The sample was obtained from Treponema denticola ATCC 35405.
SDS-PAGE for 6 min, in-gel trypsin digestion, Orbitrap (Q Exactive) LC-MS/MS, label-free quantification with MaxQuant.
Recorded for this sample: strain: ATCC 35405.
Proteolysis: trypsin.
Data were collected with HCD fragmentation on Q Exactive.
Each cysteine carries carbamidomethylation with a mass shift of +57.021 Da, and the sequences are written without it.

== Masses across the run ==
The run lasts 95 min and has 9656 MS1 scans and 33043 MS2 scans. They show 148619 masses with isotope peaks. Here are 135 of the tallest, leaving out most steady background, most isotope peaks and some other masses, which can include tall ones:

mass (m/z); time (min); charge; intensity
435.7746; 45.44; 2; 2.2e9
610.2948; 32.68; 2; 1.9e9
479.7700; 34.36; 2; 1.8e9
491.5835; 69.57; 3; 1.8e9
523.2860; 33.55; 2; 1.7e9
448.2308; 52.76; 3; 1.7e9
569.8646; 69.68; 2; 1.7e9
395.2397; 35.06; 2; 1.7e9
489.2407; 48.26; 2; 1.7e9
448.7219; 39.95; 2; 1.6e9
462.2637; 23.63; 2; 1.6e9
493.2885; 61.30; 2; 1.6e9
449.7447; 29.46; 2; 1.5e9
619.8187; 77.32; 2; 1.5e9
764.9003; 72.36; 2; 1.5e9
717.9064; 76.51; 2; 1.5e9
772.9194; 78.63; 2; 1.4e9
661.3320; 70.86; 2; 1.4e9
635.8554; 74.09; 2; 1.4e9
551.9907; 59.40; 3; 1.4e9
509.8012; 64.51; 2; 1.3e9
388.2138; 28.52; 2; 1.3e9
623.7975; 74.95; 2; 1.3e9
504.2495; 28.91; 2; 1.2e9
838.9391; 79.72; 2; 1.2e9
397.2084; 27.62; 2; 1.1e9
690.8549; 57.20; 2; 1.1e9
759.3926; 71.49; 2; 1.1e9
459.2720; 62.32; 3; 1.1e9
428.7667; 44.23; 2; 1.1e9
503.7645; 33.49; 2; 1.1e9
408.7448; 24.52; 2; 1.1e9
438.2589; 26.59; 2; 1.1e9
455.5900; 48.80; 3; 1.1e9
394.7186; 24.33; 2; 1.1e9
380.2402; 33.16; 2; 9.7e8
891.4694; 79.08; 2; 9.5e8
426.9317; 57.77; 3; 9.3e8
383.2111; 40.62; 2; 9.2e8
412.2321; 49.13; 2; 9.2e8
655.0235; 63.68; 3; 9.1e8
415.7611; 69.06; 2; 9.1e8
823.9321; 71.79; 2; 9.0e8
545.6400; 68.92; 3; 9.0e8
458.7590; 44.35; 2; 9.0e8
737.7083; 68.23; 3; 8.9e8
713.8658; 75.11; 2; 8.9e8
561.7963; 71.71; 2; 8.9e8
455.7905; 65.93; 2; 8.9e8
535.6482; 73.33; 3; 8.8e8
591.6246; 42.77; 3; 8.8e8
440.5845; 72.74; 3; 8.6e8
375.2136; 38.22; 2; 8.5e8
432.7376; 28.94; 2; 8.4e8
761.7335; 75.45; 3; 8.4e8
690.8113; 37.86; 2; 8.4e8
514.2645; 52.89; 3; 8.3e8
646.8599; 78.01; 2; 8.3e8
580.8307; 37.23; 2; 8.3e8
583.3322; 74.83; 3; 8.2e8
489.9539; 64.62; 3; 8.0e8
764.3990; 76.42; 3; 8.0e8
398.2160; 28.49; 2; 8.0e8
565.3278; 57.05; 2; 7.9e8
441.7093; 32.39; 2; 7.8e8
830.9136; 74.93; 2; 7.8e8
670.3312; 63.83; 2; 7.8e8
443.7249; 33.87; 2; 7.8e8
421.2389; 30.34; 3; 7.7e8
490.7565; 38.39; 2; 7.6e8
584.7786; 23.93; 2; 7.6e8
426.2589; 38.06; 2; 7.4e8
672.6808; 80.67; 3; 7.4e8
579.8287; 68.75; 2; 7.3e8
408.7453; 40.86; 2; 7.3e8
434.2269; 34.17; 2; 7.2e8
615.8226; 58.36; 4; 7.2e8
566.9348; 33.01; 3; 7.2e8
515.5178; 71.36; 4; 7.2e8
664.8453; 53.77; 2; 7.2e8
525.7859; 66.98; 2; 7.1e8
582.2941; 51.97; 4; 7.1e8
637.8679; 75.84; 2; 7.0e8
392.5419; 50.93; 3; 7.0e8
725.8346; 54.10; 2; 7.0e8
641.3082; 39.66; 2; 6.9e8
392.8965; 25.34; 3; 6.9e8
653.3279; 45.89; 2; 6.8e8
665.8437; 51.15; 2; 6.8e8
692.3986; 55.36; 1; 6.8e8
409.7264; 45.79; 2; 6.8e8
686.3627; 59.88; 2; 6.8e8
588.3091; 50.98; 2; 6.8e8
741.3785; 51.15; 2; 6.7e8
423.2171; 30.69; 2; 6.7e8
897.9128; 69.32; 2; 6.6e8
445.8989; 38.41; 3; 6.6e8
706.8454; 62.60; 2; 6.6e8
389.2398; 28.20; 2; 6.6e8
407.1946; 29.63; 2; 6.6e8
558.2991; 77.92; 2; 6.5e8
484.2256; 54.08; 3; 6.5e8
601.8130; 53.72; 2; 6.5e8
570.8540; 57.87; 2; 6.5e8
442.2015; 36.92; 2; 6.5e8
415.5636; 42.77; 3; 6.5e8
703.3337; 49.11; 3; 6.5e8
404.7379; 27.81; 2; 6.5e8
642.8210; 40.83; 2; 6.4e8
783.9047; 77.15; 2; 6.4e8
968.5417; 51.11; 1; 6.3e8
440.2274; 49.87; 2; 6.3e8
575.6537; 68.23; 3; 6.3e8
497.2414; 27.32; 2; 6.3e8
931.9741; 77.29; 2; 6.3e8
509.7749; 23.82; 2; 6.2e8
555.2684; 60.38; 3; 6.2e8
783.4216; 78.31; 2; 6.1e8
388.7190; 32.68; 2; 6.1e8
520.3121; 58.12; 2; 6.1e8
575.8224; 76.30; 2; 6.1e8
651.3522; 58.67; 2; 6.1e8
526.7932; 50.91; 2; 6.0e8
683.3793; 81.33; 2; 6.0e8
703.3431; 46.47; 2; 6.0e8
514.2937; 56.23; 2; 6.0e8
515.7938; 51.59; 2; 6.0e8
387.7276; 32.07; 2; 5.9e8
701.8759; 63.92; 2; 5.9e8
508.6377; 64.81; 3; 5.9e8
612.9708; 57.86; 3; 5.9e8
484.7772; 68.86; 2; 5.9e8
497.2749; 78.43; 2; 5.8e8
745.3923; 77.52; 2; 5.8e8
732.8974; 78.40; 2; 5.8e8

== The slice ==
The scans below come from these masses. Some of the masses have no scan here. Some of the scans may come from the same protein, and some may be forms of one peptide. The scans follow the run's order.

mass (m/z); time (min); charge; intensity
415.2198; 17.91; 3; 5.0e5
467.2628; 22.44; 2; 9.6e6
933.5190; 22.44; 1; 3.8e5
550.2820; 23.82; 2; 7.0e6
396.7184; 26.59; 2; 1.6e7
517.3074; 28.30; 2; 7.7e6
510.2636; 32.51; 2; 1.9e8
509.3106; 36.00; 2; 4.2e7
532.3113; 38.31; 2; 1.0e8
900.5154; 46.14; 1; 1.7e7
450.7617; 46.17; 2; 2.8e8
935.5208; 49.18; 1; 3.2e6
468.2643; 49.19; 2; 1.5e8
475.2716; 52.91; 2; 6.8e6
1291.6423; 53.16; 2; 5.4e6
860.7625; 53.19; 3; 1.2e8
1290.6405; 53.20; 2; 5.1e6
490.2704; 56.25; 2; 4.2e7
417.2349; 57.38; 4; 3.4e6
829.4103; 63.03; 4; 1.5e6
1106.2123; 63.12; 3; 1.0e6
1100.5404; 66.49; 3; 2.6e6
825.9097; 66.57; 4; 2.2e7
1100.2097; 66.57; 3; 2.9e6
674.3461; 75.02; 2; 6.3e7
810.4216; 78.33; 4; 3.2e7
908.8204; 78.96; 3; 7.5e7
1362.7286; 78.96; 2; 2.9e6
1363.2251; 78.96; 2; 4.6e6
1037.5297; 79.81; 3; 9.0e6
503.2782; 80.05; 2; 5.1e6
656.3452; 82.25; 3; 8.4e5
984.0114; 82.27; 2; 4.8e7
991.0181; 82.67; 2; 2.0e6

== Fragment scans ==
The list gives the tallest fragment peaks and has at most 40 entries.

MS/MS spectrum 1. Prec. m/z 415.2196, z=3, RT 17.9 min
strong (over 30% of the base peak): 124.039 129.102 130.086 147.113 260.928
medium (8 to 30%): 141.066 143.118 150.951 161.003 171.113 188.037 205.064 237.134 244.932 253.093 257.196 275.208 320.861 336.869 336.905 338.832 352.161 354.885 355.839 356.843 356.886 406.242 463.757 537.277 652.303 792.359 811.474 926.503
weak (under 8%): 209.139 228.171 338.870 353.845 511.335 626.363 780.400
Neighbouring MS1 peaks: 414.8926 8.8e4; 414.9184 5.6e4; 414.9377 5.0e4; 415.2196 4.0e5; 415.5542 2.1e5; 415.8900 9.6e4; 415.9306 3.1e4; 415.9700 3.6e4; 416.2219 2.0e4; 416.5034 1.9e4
Peak labels:
y1 147.11
y2 275.21
y4 511.34
y5 626.36
y7 811.47
y7^2 406.24
y8 926.50
y8^2 463.76
y9^2 537.28
b2 171.11
y1-H2O 129.10
y1-NH3 130.09
y2-H2O 257.20
a2 143.12
internal-DHV 352.16
Shortlist:
- LGM(+15.99)N(+0.98)GKDHVKK [0.99]
Source protein: Glycine reductase complex protein GrdC (grdC, Q73R51)

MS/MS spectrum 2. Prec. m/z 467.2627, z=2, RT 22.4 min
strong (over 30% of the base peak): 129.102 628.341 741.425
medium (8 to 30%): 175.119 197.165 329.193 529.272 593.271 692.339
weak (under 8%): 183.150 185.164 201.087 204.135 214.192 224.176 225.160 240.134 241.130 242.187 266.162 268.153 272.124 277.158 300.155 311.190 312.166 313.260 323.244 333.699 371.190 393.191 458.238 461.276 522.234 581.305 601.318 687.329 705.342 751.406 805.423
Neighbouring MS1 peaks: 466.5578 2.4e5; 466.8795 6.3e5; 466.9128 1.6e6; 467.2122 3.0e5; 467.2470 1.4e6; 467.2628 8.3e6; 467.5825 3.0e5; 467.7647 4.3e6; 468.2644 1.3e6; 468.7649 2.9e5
Peak labels:
y1 175.12
y3 393.19
y4 522.23
y5 593.27
y6 692.34
y7 805.42
b2 242.19
y3-CH4SO 329.19
y4-CH4SO 458.24
y5-CH4SO 529.27
y6-CH4SO 628.34
y7-CH4SO 741.43
b2-H2O 224.18
b2-NH3 225.16
b3-H2O 323.24
a2 214.19
a3 313.26
Shortlist:
- KIVAEAM(+15.99)R [0.99]
Source protein: Glycine reductase complex protein GrdC (grdC, Q73R51)

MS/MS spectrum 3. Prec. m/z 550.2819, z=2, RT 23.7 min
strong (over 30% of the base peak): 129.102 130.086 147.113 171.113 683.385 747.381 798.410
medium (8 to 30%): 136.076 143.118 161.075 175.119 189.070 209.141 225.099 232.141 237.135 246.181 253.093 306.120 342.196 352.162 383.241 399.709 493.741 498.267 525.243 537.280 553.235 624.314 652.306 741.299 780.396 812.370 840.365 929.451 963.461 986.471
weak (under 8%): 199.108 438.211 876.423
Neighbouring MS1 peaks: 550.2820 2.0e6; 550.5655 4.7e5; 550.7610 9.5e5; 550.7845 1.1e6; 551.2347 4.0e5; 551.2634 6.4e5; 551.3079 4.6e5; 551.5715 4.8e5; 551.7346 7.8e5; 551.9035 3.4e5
Peak labels:
y1 147.11
y2 246.18
y3 383.24
y4 498.27
y6 683.39
y6^2 342.20
y7 798.41
y7^2 399.71
y8 929.45
y9 986.47
y9^2 493.74
b2 171.11
y1-H2O 129.10
y1-NH3 130.09
y7-H2O 780.40
a2 143.12
internal-GM-CO 161.08
internal-GM 189.07
internal-HV-CO 209.14
internal-DH-CO 225.10
internal-HV 237.14
internal-DH 253.09
internal-DHV 352.16
internal-GKDH 438.21
Shortlist:
- LGMN(+0.98)GKDHVK [0.99]
Source protein: Glycine reductase complex protein GrdC (grdC, Q73R51)

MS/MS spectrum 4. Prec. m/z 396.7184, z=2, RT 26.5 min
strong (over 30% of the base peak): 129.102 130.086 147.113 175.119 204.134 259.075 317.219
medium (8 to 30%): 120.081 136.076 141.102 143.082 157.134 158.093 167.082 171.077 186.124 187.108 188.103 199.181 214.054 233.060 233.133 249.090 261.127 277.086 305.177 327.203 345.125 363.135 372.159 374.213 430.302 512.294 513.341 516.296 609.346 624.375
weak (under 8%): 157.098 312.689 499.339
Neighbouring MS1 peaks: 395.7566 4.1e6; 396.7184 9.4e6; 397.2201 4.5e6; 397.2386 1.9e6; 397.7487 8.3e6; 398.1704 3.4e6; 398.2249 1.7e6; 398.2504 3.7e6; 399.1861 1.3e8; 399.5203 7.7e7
Peak labels:
y1 147.11
y2 204.13
y3 317.22
y4 430.30
b3 363.14
y1-H2O 129.10
y1-NH3 130.09
y2-H2O 186.12
y2-NH3 187.11
y5-CH4SO 513.34
b3-H2O 345.13
a2 188.10
internal-M(+15.99)II 374.21
Shortlist:
- NTM(+15.99)IIGK [0.70]
- another sequence or form [0.30]
Source protein: Glycine reductase complex protein GrdC (grdC, Q73R51), if the peptide is right

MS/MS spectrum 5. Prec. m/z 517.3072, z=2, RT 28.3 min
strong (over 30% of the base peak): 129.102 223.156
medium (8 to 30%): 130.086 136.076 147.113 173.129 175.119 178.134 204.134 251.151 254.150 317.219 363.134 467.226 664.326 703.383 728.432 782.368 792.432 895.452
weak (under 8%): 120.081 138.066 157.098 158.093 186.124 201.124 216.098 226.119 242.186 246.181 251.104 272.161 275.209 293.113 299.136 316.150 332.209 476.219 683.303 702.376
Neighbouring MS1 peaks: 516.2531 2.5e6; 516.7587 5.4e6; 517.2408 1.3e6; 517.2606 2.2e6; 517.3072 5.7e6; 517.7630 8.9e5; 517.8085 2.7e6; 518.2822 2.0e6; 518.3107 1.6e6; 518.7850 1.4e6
Peak labels:
y1 147.11
y2 204.13
y3 317.22
y7 792.43
b2 242.19
y1-H2O 129.10
y1-NH3 130.09
y2-H2O 186.12
y7-CH4SO 728.43
Shortlist:
- LKNTM(+15.99)IIGK [0.90]
Source protein: Glycine reductase complex protein GrdC (grdC, Q73R51)
Likely co-fragmented peptide: HIVTDYER, charge 2, m/z 516.76; its peaks: y1 175.12, b2 251.15, y3 467.23, y5 683.30, y6 782.37, y7 895.45

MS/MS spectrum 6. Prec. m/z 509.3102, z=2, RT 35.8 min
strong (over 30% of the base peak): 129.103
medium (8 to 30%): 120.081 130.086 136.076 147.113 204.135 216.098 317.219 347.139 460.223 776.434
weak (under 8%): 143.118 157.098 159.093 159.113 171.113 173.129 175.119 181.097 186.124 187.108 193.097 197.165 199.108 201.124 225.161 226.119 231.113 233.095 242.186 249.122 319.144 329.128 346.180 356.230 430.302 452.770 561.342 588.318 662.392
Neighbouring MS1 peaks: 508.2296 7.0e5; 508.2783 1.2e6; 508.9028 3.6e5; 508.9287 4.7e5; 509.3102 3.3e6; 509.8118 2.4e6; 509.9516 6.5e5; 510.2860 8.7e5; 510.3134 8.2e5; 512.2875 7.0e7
Relative to scan 5, this peptide measures about 15.99 Da lighter. Shared peaks include that scan's b2, y1, y2 and y3. Shifted by that mass: scan 5's y7 to 776.43.
Peak labels:
y1 147.11
y2 204.14
y3 317.22
y4 430.30
y5 561.34
y6 662.39
y7 776.43
y8^2 452.77
b2 242.19
b3 356.23
b5 588.32
y1-H2O 129.10
y1-NH3 130.09
y2-H2O 186.12
y2-NH3 187.11
b2-NH3 225.16
internal-NTM-H2O 329.13
internal-TMI 346.18
internal-NTM 347.14
internal-NTMI 460.22
Shortlist:
- LKNTMIIGK [0.99]
Source protein: Glycine reductase complex protein GrdC (grdC, Q73R51)

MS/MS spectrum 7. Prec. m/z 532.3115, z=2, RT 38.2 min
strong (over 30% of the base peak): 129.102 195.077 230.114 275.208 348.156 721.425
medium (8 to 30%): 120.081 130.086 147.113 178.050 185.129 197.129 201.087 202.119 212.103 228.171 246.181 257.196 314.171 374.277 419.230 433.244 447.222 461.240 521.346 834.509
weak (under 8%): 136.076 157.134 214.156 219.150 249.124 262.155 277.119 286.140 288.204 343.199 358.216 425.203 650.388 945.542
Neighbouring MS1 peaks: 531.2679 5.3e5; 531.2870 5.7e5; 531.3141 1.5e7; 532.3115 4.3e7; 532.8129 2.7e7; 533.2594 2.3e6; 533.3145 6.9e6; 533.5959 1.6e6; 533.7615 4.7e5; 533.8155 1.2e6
Peak labels:
y1 147.11
y2 275.21
y3 374.28
y4 521.35
y5 650.39
y6 721.43
y7 834.51
b2 230.11
b3 343.20
y1-H2O 129.10
y1-NH3 130.09
y2-H2O 257.20
y8-NH3 945.54
b2-H2O 212.10
a2 202.12
internal-IA-CO 157.13
internal-IA 185.13
internal-AE 201.09
internal-VK 228.17
internal-EF-CO 249.12
internal-EF 277.12
internal-IAE 314.17
internal-AEF 348.16
internal-AEFV 447.22
internal-IAEF 461.24
imm. F 120.08
Shortlist:
- TQIAEFVKK [0.99]
Source protein: Glycine reductase complex protein GrdC (grdC, Q73R51)

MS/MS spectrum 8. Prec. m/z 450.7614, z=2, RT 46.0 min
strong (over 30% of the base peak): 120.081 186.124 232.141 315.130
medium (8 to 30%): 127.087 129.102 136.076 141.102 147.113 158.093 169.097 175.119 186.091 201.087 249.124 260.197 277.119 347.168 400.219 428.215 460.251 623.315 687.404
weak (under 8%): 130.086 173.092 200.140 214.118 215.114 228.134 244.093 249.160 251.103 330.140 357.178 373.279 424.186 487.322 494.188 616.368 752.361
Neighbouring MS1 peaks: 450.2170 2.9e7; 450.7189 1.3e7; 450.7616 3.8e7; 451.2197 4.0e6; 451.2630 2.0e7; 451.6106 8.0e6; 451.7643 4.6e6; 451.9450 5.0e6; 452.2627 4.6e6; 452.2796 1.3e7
Peak labels:
y1 147.11
y2 260.20
y3 373.28
y4 487.32
y5 616.37
y6 687.40
b2 214.12
y1-H2O 129.10
y1-NH3 130.09
b6-H2O 623.32
a2 186.12
internal-AEN 315.13
internal-ENI 357.18
internal-AENI 428.22
Shortlist:
- NVAENILK [0.99]
Source protein: Glycine reductase complex protein GrdC (grdC, Q73R51)

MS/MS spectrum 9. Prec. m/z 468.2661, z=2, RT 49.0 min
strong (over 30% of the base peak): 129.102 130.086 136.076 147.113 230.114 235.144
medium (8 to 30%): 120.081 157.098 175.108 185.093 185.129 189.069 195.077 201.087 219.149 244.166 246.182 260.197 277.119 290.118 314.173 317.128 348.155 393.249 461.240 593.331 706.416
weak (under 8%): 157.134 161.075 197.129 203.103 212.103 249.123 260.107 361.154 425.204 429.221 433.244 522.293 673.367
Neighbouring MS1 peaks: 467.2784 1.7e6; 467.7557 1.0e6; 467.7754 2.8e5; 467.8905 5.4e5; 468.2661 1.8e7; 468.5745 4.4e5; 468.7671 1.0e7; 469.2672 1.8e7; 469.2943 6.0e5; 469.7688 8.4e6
Compared with scan 7, this peptide measures about 128.09 Da lighter. The peaks in common include that scan's b2 and y1. Moved by the same mass: that scan's y3 to 246.18 (y2 here), y4 to 393.25 (y3 here), y5 to 522.29 (y4 here), y6 to 593.33 (y5 here), y7 to 706.42 (y6 here).
Peak labels:
y1 147.11
y2 246.18
y3 393.25
y4 522.29
y5 593.33
y6 706.42
b2 230.11
y1-H2O 129.10
y1-NH3 130.09
b2-H2O 212.10
internal-IAE 314.17
internal-AEF 348.16
internal-IAEF 461.24
imm. F 120.08
Shortlist:
- TQIAEFVK [0.98]
Source protein: Glycine reductase complex protein GrdC (grdC, Q73R51)

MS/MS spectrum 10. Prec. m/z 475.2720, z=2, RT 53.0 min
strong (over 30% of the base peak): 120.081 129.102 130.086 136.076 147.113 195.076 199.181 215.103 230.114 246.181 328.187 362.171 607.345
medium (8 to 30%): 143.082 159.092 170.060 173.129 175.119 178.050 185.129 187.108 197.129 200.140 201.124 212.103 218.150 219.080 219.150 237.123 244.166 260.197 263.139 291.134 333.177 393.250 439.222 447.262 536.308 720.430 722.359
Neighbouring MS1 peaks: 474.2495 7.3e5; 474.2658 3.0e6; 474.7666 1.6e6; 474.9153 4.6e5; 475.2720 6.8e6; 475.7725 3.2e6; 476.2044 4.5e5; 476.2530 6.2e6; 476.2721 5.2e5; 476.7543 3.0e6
Against scan 9, the neutral mass is about 14.01 Da heavier. Recurring here: scan 9's b2, y1, y2 and y3. Shifted by that mass: scan 9's y4 to 536.31, y5 to 607.35, y6 to 720.43.
Peak labels:
y1 147.11
y2 246.18
y3 393.25
y4 536.31
y5 607.35
y6 720.43
b2 230.11
y1-H2O 129.10
y1-NH3 130.09
b2-H2O 212.10
internal-IA 185.13
internal-AE(+14.02)-CO 187.11
internal-AE(+14.02) 215.10
internal-E(+14.02)F-CO 263.14
internal-E(+14.02)F 291.13
internal-IAE(+14.02) 328.19
internal-AE(+14.02)F 362.17
imm. F 120.08
Shortlist:
- TQIAE(+14.02)FVK [0.90]
Source protein: Glycine reductase complex protein GrdC (grdC, Q73R51)

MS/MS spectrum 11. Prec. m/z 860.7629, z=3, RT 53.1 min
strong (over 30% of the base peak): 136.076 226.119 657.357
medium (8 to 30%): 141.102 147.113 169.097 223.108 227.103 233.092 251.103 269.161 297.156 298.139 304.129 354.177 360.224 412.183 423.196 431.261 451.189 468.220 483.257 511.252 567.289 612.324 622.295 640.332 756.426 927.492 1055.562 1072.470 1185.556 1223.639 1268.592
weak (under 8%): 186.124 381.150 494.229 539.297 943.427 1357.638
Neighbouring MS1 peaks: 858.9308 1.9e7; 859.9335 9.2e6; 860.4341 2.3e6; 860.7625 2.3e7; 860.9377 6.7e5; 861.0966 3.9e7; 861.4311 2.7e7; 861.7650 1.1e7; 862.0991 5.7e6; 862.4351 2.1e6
Peak labels:
y1 147.11
y3 360.22
y4 431.26
y6 657.36
y7 756.43
y9 927.49
y13 1223.64
y13^2 612.32
b2 251.10
b8 943.43
b9 1072.47
b10 1185.56
b12 1357.64
y6-NH3 640.33
b2-H2O 233.09
b3-H2O 304.13
b11-H2O 1268.59
a2 223.11
internal-AP-CO 141.10
internal-AP 169.10
internal-PAG 226.12
internal-PE 227.10
internal-APAG 297.16
internal-PEA 298.14
internal-PAGAG 354.18
internal-NHE 381.15
internal-PEAN 412.18
internal-PAGAGN 468.22
internal-PEANV 511.25
imm. Y 136.08
Shortlist:
- YSAELQNHEITAPAGAGNVPEANVK [0.99]
Source protein: Glycine reductase complex protein GrdC (grdC, Q73R51)

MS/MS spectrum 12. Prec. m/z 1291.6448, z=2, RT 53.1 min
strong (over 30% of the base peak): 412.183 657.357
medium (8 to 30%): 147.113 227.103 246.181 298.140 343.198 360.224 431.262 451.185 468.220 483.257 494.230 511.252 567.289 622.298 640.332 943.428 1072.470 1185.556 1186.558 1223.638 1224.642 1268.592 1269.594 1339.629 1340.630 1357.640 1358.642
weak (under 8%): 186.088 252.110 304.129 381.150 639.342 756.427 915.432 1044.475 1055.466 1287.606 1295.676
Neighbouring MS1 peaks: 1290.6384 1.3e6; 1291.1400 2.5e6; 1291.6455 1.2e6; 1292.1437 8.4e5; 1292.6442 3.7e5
Peak labels:
y1 147.11
y2 246.18
y3 360.22
y4 431.26
y6 657.36
y7 756.43
y13 1223.64
b4 451.19
b8 943.43
b9 1072.47
b10 1185.56
b12 1357.64
y3-NH3 343.20
y6-H2O 639.34
y6-NH3 640.33
b3-H2O 304.13
b11-H2O 1268.59
b12-H2O 1339.63
a8 915.43
a9 1044.48
internal-AN 186.09
internal-PE 227.10
internal-NH 252.11
internal-PEA 298.14
internal-NHE 381.15
internal-PEAN 412.18
internal-PAGAGN 468.22
internal-PEANV 511.25
b10+i 1186.56
y13+i 1224.64
b11-H2O+i 1269.59
b12-H2O+i 1340.63
b12+i 1358.64
Shortlist:
- YSAELQNHEITAPAGAGNVPEANVK via the M+2 peak [0.90]
Source protein: Glycine reductase complex protein GrdC (grdC, Q73R51)

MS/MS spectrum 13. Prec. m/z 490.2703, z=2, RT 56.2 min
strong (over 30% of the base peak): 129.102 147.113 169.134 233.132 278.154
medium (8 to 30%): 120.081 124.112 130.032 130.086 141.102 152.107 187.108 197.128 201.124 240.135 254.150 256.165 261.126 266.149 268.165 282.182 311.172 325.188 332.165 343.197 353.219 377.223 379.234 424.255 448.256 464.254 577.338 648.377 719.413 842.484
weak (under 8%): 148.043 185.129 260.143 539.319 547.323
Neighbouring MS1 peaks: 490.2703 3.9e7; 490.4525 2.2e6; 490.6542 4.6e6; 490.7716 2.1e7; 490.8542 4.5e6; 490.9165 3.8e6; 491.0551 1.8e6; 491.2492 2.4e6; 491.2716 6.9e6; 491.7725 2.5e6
Peak labels:
y1 147.11
y2 278.15
y3 377.22
y4 464.25
y5 577.34
y6 648.38
y7 719.41
b2 261.13
b3 332.17
y1-H2O 129.10
y1-NH3 130.09
y2-H2O 260.14
b2-CH4SO 197.13
b3-CH4SO 268.17
b6-CH4SO 539.32
a2 233.13
internal-IA 185.13
internal-SV 187.11
internal-LS 201.12
internal-IAA 256.17
internal-AALS 343.20
Shortlist:
- M(+15.99)IAALSVMK [0.99]
Source protein: Glycine reductase complex protein GrdC (grdC, Q73R51)

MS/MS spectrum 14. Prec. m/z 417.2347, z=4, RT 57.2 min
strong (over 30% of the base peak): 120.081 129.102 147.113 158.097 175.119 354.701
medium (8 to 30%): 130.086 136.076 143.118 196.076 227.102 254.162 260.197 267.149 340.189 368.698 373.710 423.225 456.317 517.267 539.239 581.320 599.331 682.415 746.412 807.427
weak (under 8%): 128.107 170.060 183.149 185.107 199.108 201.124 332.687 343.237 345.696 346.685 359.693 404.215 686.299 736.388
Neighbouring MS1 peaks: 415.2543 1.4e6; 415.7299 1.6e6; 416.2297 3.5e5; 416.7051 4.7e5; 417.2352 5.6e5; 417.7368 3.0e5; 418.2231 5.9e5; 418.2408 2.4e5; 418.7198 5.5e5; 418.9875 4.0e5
Peak labels:
y1 147.11
y2 260.20
y6 746.41
y6^2 373.71
y1-H2O 129.10
y1-NH3 130.09
y4-CH4SO 456.32
y6-CH4SO 682.42
b3-H2O^2 175.12
a2 183.15
internal-PEI 340.19
internal-PRPFT 599.33
internal-PRPFTH 736.39
imm. F 120.08
Shortlist:
- IPRPFTHAPEIM(+15.99)LK [0.60]
- another sequence or form [0.40]
Source protein: PAP2 family protein (TDE_2181, Q73KN6), if the peptide is right

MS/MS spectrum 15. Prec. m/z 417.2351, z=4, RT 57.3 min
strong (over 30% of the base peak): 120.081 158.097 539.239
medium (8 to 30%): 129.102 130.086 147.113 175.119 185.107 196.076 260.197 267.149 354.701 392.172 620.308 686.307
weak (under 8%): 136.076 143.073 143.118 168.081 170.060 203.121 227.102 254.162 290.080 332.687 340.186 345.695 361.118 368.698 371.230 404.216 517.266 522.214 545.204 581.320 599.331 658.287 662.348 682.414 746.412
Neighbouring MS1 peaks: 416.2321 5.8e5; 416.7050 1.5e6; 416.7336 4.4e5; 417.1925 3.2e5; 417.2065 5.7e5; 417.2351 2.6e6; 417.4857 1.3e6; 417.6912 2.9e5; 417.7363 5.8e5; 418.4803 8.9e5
Peak labels:
y1 147.11
y2 260.20
y6 746.41
y1-H2O 129.10
y1-NH3 130.09
y6-CH4SO 682.41
b3-H2O^2 175.12
internal-PEI 340.19
internal-PRPFT 599.33
imm. F 120.08
Shortlist:
- IPRPFTHAPEIM(+15.99)LK [0.55]
- another sequence or form [0.45]
Source protein: PAP2 family protein (TDE_2181, Q73KN6), if the peptide is right

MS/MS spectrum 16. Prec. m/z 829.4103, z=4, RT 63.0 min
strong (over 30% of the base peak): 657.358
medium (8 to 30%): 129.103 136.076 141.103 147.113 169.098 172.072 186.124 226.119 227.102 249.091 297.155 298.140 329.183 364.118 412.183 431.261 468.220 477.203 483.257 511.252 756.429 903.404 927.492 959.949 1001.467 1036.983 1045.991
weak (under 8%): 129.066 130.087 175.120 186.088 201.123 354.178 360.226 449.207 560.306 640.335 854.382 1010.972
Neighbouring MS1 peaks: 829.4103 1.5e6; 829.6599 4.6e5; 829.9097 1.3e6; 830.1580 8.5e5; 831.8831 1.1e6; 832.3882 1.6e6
Peak labels:
y1 147.11
y3 360.23
y4 431.26
y5 560.31
y6 657.36
y6^2 329.18
y7 756.43
y9 927.49
b2 249.09
b3 364.12
b4 477.20
b7^2 449.21
b15^2 903.40
b16^2 959.95
b18^2 1045.99
y1-H2O 129.10
y1-NH3 130.09
y6-NH3 640.34
b17-H2O^2 1001.47
b18-H2O^2 1036.98
internal-AG 129.07
internal-AP-CO 141.10
internal-AP 169.10
internal-GN 172.07
internal-AN 186.09
internal-PAG 226.12
internal-PE 227.10
internal-APAG 297.16
internal-PEA 298.14
internal-PAGAG 354.18
internal-PEAN 412.18
internal-PAGAGN 468.22
internal-PEANV 511.25
imm. Y 136.08
Shortlist:
- M(+15.99)TDIEKYSAELQNHEITAPAGAGNVPEANVK via the M+1 peak [0.90]
Source protein: Glycine reductase complex protein GrdC (grdC, Q73R51)

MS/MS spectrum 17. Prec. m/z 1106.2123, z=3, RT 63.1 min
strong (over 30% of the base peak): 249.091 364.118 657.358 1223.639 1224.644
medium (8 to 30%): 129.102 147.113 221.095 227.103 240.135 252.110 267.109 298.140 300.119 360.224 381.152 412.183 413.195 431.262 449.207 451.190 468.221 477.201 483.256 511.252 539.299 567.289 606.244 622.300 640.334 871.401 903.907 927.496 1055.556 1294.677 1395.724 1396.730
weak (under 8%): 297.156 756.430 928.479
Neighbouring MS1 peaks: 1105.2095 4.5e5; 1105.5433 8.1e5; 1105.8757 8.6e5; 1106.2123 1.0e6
Peak labels:
y1 147.11
y3 360.22
y4 431.26
y6 657.36
y7 756.43
y9 927.50
y11 1055.56
y13 1223.64
y14 1294.68
y15 1395.72
b2 249.09
b3 364.12
b4 477.20
b5 606.24
b7^2 449.21
y1-H2O 129.10
y6-NH3 640.33
b3-CH4SO 300.12
a2 221.10
internal-PE 227.10
internal-APA 240.14
internal-NH 252.11
internal-HE 267.11
internal-APAG 297.16
internal-PEA 298.14
internal-NHE 381.15
internal-PEAN 412.18
internal-PAGAGN 468.22
internal-PEANV 511.25
y13+i 1224.64
y15+i 1396.73
Shortlist:
- M(+15.99)TDIEKYSAELQNHEITAPAGAGNVPEANVK via the M+3 peak [0.90]
- M(+15.99)TDIEKYSAELQN(+0.98)HEITAPAGAGNVPEANVK via the M+2 peak [0.05]
Source protein: Glycine reductase complex protein GrdC (grdC, Q73R51)

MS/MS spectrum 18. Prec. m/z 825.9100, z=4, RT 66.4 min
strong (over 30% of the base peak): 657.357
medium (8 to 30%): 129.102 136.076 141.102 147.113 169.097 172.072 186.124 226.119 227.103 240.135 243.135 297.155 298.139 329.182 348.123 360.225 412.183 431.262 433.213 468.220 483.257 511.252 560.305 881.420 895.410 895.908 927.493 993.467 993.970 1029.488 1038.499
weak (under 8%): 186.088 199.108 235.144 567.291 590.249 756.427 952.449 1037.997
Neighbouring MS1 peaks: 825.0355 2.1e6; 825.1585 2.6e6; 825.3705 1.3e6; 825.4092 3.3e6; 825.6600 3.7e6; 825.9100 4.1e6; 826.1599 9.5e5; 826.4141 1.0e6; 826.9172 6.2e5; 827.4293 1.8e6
Peak labels:
y1 147.11
y3 360.23
y4 431.26
y5 560.31
y6 657.36
y6^2 329.18
y7 756.43
y9 927.49
b3 348.12
b5 590.25
b15^2 895.41
b18^2 1038.00
y1-H2O 129.10
b17-H2O^2 993.47
b17-NH3^2 993.97
b18-NH3^2 1029.49
internal-AP-CO 141.10
internal-AP 169.10
internal-GN 172.07
internal-AN 186.09
internal-PE-CO 199.11
internal-PAG 226.12
internal-PE 227.10
internal-APA 240.14
internal-IE 243.14
internal-APAG 297.16
internal-PEA 298.14
internal-PEAN 412.18
internal-PAGAGN 468.22
internal-PEANV 511.25
imm. Y 136.08
b15^2+i 895.91
b18^2+i 1038.50
Shortlist:
- MTDIEKYSAELQNHEITAPAGAGNVPEANVK via the M+3 peak [0.85]
- another sequence or form [0.15]
Source protein: Glycine reductase complex protein GrdC (grdC, Q73R51)

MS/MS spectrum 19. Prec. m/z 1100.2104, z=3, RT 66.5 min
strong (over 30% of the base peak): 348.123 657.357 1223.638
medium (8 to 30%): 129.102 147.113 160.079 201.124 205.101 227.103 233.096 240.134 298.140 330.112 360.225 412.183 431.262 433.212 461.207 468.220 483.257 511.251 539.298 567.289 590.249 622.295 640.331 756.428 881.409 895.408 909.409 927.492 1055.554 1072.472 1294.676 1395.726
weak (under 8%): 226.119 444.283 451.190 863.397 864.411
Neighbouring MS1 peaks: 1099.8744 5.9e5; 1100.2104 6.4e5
Peak labels:
y1 147.11
y3 360.23
y4 431.26
y6 657.36
y7 756.43
y9 927.49
y11 1055.55
y13 1223.64
y14 1294.68
y15 1395.73
b2 233.10
b3 348.12
b4 461.21
b5 590.25
b7 881.41
b15^2 895.41
y1-H2O 129.10
y6-NH3 640.33
b3-H2O 330.11
b7-H2O 863.40
a2 205.10
a4 433.21
internal-PAG 226.12
internal-PE 227.10
internal-APA 240.13
internal-PEA 298.14
internal-PEAN 412.18
internal-PAGAGN 468.22
internal-PEANV 511.25
Shortlist:
- MTDIEKYSAELQNHEITAPAGAGNVPEANVK via the M+1 peak [0.99]
Source protein: Glycine reductase complex protein GrdC (grdC, Q73R51)

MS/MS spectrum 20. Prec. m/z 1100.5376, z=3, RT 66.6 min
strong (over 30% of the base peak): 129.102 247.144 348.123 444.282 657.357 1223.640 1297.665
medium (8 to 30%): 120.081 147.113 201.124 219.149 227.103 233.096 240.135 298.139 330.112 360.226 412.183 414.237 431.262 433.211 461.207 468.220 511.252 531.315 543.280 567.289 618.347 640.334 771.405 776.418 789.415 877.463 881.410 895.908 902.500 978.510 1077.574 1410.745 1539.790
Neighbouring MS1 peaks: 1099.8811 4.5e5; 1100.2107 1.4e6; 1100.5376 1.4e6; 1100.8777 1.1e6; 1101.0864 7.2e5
Peak labels:
y1 147.11
y3 360.23
y4 431.26
y6 657.36
y13 1223.64
b2 233.10
b3 348.12
b4 461.21
b7 881.41
b15^2 895.91
y1-H2O 129.10
y4-NH3 414.24
y5-NH3 543.28
y6-NH3 640.33
b3-H2O 330.11
a4 433.21
internal-APA 240.14
internal-PEA 298.14
internal-PEAN 412.18
internal-PAGAGN 468.22
internal-PEANV 511.25
Shortlist:
- MTDIEKYSAELQN(+0.98)HEITAPAGAGNVPEANVK via the M+1 peak [0.70]
- MTDIEKYSAELQ(+0.98)NHEITAPAGAGNVPEANVK via the M+1 peak [0.20]
Source protein: Glycine reductase complex protein GrdC (grdC, Q73R51)

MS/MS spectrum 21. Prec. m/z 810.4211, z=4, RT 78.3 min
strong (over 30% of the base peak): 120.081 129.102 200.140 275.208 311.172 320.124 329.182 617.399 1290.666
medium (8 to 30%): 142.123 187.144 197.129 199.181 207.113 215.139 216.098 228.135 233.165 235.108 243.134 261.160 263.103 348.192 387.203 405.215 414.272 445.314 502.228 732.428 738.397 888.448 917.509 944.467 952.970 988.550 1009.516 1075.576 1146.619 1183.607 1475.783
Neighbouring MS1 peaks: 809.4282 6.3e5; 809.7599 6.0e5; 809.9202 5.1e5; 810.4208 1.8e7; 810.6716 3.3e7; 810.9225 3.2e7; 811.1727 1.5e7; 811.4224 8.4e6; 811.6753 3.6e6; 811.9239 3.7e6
Peak labels:
y2 275.21
y4 445.31
y6 617.40
y7 732.43
y9 917.51
y10 988.55
y11 1075.58
y12 1146.62
y14 1290.67
y16 1475.78
y16^2 738.40
y19^2 888.45
y20^2 952.97
y21^2 1009.52
b2 215.14
b3 329.18
y1-H2O 129.10
b2-H2O 197.13
b3-H2O 311.17
b9-NH3 944.47
a2 187.14
internal-NL-CO 200.14
internal-SF-CO 207.11
internal-TN 216.10
internal-NL 228.14
internal-LF-CO 233.17
internal-SF 235.11
internal-IE 243.13
internal-LF 261.16
internal-FD 263.10
internal-FDG 320.12
internal-LSF 348.19
internal-GLSF 405.22
imm. F 120.08
Shortlist:
- LTNLFDGLSFLIEANDGKGSASAGQDTAGIKK [0.90]
Source protein: Glycine reductase complex protein GrdC (grdC, Q73R51)

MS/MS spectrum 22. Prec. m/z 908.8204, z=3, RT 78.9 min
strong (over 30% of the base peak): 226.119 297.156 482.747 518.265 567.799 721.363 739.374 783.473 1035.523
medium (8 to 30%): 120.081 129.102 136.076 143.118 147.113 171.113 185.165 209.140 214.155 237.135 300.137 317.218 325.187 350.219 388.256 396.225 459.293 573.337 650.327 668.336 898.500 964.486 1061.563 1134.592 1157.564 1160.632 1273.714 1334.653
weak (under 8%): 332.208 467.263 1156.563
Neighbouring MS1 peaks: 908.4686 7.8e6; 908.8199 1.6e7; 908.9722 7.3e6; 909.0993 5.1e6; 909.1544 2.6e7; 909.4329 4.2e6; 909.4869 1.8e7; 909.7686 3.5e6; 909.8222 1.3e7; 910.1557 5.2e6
Peak labels:
y1 147.11
y3 317.22
y4 388.26
y5 459.29
y6 573.34
y8 783.47
y9 898.50
y10 1061.56
y11 1160.63
y12 1273.71
b2 237.14
b3 350.22
b7 668.34
b8 739.37
b10 964.49
b10^2 482.75
b11 1035.52
b11^2 518.27
b12 1134.59
b12^2 567.80
y1-H2O 129.10
b3-H2O 332.21
b7-H2O 650.33
b8-H2O 721.36
b14-H2O 1334.65
a2 209.14
internal-AV-CO 143.12
internal-AV 171.11
internal-PQ 226.12
internal-APQ 297.16
internal-PLN 325.19
internal-PQAV 396.23
internal-PLNAA 467.26
imm. Y 136.08
Shortlist:
- HVISSGSAPQAVMSVLVYDPLNAAGLK [0.99]
Source protein: Glycine reductase complex protein GrdC (grdC, Q73R51)

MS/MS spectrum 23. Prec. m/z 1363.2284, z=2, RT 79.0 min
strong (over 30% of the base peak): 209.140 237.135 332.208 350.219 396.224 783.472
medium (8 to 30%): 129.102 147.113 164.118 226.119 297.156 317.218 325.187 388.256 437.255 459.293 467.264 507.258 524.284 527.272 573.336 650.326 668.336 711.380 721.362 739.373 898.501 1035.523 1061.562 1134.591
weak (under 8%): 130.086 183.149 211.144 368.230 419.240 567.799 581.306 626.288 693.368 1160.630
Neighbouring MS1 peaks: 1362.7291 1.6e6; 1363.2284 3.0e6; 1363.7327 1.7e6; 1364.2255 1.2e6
Peak labels:
y1 147.11
y3 317.22
y4 388.26
y5 459.29
y6 573.34
y8 783.47
y9 898.50
y10 1061.56
y11 1160.63
b2 237.14
b3 350.22
b4 437.26
b5 524.28
b6 581.31
b7 668.34
b8 739.37
b11 1035.52
b12 1134.59
y1-H2O 129.10
y1-NH3 130.09
b3-H2O 332.21
b4-H2O 419.24
b7-H2O 650.33
b8-H2O 721.36
a2 209.14
a8 711.38
internal-PL-CO 183.15
internal-PL 211.14
internal-PQ 226.12
internal-APQ 297.16
internal-PLN 325.19
internal-PQAV 396.22
internal-PLNAA 467.26
Shortlist:
- HVISSGSAPQAVMSVLVYDPLNAAGLK via the M+1 peak [0.99]
Source protein: Glycine reductase complex protein GrdC (grdC, Q73R51)

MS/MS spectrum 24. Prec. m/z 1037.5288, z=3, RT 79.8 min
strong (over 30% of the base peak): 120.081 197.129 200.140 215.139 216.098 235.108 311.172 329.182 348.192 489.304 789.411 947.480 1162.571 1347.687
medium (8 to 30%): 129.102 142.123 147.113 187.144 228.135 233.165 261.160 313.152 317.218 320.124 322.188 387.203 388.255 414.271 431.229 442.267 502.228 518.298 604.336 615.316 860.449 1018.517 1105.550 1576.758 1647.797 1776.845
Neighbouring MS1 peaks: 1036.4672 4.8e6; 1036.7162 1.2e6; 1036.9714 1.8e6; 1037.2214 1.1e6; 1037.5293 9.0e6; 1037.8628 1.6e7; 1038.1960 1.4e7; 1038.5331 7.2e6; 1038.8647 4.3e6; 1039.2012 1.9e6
Against scan 21, this peptide measures about 128.09 Da lighter. Shared peaks include scan 21's b2 and b3. Shifted by that mass: scan 21's y2 to 147.11 (y1 here), y4 to 317.22 (y3 here), y6 to 489.30 (y5 here), y7 to 604.34 (y6 here), y9 to 789.41 (y8 here).
Peak labels:
y1 147.11
y3 317.22
y4 388.26
y5 489.30
y6 604.34
y8 789.41
y9 860.45
y10 947.48
y11 1018.52
y12 1105.55
y13 1162.57
y15 1347.69
y17 1576.76
y18 1647.80
y19 1776.85
b2 215.14
b3 329.18
b4 442.27
y1-H2O 129.10
b2-H2O 197.13
b3-H2O 311.17
a2 187.14
a4 414.27
internal-NL-CO 200.14
internal-TN 216.10
internal-NL 228.14
internal-LF-CO 233.17
internal-SF 235.11
internal-LF 261.16
internal-FDG 320.12
internal-LSF 348.19
imm. F 120.08
Shortlist:
- LTNLFDGLSFLIEANDGKGSASAGQDTAGIK [0.99]
Source protein: Glycine reductase complex protein GrdC (grdC, Q73R51)

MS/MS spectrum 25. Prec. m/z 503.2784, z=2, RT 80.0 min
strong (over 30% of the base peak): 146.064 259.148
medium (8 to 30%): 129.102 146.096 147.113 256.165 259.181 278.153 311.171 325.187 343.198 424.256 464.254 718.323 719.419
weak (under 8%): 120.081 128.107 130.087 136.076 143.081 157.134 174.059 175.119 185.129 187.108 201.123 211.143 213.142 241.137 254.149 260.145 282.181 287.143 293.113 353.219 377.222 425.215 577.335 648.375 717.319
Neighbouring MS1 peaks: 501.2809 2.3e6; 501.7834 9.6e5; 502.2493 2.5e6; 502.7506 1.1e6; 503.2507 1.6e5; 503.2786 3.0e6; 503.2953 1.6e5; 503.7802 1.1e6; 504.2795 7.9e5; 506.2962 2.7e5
Compared with scan 13, the neutral mass is about 26.02 Da heavier. Recurring here: scan 13's y1, y2, y3, y4, y5, y6 and y7. Shifted by that mass: that scan's b2 to 287.14.
Peak labels:
y1 147.11
y2 278.15
y3 377.22
y4 464.25
y5 577.34
y6 648.38
y7 719.42
b1 174.06
b2 287.14
y1-H2O 129.10
y1-NH3 130.09
y2-H2O 260.15
a1 146.06
a2 259.15
internal-AA 143.08
internal-IA-CO 157.13
internal-IA 185.13
internal-SV 187.11
internal-LS 201.12
internal-IAA 256.17
internal-AALS 343.20
Shortlist:
- (+42.01)-MIAALSVMK [0.85]
- another sequence or form [0.15]
Source protein: Glycine reductase complex protein GrdC (grdC, Q73R51)

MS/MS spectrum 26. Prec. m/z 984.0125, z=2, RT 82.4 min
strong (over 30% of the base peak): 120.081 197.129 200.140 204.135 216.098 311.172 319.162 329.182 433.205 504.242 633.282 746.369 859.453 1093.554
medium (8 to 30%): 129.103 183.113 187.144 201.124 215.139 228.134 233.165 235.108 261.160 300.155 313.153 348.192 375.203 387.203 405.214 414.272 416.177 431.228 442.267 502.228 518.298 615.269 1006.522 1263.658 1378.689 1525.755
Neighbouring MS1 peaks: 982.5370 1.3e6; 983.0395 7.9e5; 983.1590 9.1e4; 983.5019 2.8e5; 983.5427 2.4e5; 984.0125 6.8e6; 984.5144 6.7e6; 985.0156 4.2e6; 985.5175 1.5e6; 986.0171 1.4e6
Against scan 24, the neutral mass is about 1143.55 Da lighter. The peaks in common include scan 24's b2, b3 and b4. Moved by the same mass: scan 24's y15 to 204.14 (y2 here), y17 to 433.21 (y4 here), y18 to 504.24 (y5 here), y19 to 633.28 (y6 here).
Peak labels:
y2 204.14
y3 319.16
y4 433.21
y5 504.24
y6 633.28
y7 746.37
y8 859.45
y9 1006.52
y10 1093.55
y12 1263.66
y13 1378.69
y14 1525.76
b2 215.14
b3 329.18
b4 442.27
y1-H2O 129.10
y4-NH3 416.18
y6-H2O 615.27
b2-H2O 197.13
b3-H2O 311.17
a2 187.14
a4 414.27
internal-LS-H2O 183.11
internal-NL-CO 200.14
internal-LS 201.12
internal-TN 216.10
internal-NL 228.13
internal-LF-CO 233.17
internal-SF 235.11
internal-LF 261.16
internal-LSF 348.19
internal-NLF 375.20
internal-GLSF 405.21
imm. F 120.08
Shortlist:
- LTNLFDGLSFLIEANDGK [0.99]
Source protein: Glycine reductase complex protein GrdC (grdC, Q73R51)

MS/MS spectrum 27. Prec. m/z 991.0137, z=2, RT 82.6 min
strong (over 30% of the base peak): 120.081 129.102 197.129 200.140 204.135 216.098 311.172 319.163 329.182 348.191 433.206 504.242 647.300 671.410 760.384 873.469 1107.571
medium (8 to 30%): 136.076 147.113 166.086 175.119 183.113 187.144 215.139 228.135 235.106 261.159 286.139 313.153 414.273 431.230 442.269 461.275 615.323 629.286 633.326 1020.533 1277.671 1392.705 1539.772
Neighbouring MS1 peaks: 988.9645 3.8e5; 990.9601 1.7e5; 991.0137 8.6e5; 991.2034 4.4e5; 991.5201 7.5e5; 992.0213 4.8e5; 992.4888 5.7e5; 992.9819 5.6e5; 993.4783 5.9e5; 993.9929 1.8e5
Against scan 26, this peptide measures about 14.00 Da heavier. The peaks in common include that scan's b2, b3, b4, y2, y3, y4 and y5. Moved by the same mass: scan 26's y6 to 647.30, y7 to 760.38, y8 to 873.47, y9 to 1020.53, y10 to 1107.57.
Peak labels:
y1 147.11
y2 204.14
y3 319.16
y4 433.21
y5 504.24
y6 647.30
y7 760.38
y8 873.47
y9 1020.53
y10 1107.57
y12 1277.67
y13 1392.71
y14 1539.77
b2 215.14
b3 329.18
b4 442.27
y1-H2O 129.10
y6-H2O 629.29
b2-H2O 197.13
b3-H2O 311.17
a2 187.14
a4 414.27
internal-NL-CO 200.14
internal-TN 216.10
internal-NL 228.14
internal-SF 235.11
internal-LF 261.16
internal-DGL 286.14
internal-LSF 348.19
internal-LSFL 461.28
imm. F 120.08
Shortlist:
- LTNLFDGLSFLIE(+14.02)ANDGK [0.90]
Source protein: Glycine reductase complex protein GrdC (grdC, Q73R51)

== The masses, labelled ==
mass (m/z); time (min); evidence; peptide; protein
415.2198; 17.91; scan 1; LGM(+15.99)N(+0.98)GKDHVKK; grdC
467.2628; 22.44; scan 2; KIVAEAM(+15.99)R; grdC
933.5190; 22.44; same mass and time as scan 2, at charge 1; KIVAEAM(+15.99)R; grdC
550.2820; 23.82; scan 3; LGMN(+0.98)GKDHVK; grdC
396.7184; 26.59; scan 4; NTM(+15.99)IIGK (uncertain); grdC, if the peptide is right
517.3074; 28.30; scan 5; LKNTM(+15.99)IIGK; grdC
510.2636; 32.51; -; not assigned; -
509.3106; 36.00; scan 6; LKNTMIIGK; grdC
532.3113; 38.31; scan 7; TQIAEFVKK; grdC
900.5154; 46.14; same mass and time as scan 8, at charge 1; NVAENILK; grdC
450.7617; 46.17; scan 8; NVAENILK; grdC
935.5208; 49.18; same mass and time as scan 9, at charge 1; TQIAEFVK; grdC
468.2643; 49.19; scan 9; TQIAEFVK; grdC
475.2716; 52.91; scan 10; TQIAE(+14.02)FVK; grdC
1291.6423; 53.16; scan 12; YSAELQNHEITAPAGAGNVPEANVK via the M+2 peak; grdC
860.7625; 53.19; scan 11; YSAELQNHEITAPAGAGNVPEANVK; grdC
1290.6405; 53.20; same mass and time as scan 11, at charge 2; YSAELQNHEITAPAGAGNVPEANVK; grdC
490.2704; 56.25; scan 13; M(+15.99)IAALSVMK; grdC
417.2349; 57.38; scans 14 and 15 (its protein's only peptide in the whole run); IPRPFTHAPEIM(+15.99)LK (uncertain); PAP2 family protein (Q73KN6), if the peptide is right (rests on one peptide)
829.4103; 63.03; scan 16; M(+15.99)TDIEKYSAELQNHEITAPAGAGNVPEANVK via the M+1 peak; grdC
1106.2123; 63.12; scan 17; M(+15.99)TDIEKYSAELQNHEITAPAGAGNVPEANVK via the M+3 peak; grdC
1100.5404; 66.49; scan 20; MTDIEKYSAELQN(+0.98)HEITAPAGAGNVPEANVK via the M+1 peak (uncertain); grdC
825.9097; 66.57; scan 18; MTDIEKYSAELQNHEITAPAGAGNVPEANVK via the M+3 peak; grdC
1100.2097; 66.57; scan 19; MTDIEKYSAELQNHEITAPAGAGNVPEANVK via the M+1 peak; grdC
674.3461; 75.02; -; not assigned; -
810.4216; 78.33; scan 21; LTNLFDGLSFLIEANDGKGSASAGQDTAGIKK; grdC
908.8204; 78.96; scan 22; HVISSGSAPQAVMSVLVYDPLNAAGLK; grdC
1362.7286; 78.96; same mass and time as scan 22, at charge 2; HVISSGSAPQAVMSVLVYDPLNAAGLK; grdC
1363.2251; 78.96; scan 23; HVISSGSAPQAVMSVLVYDPLNAAGLK via the M+1 peak; grdC
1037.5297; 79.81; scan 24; LTNLFDGLSFLIEANDGKGSASAGQDTAGIK; grdC
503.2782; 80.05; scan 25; (+42.01)-MIAALSVMK; grdC
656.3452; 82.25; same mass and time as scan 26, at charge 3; LTNLFDGLSFLIEANDGK; grdC
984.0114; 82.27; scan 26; LTNLFDGLSFLIEANDGK; grdC
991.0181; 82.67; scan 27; LTNLFDGLSFLIE(+14.02)ANDGK; grdC

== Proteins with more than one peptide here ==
- Scans 1, 2, 3, 5, 6, 7, 8, 9, 10, 11, 12, 13, 16, 17, 18, 19, 20, 21, 22, 23, 24, 25, 26 and 27: 14 peptides of Glycine reductase complex protein GrdC (grdC, Q73R51). These scans cover residues 291-301, 335-401, 407-415, 447-455 and 463-509 of its 512 residues. Scan 4 may belong here too.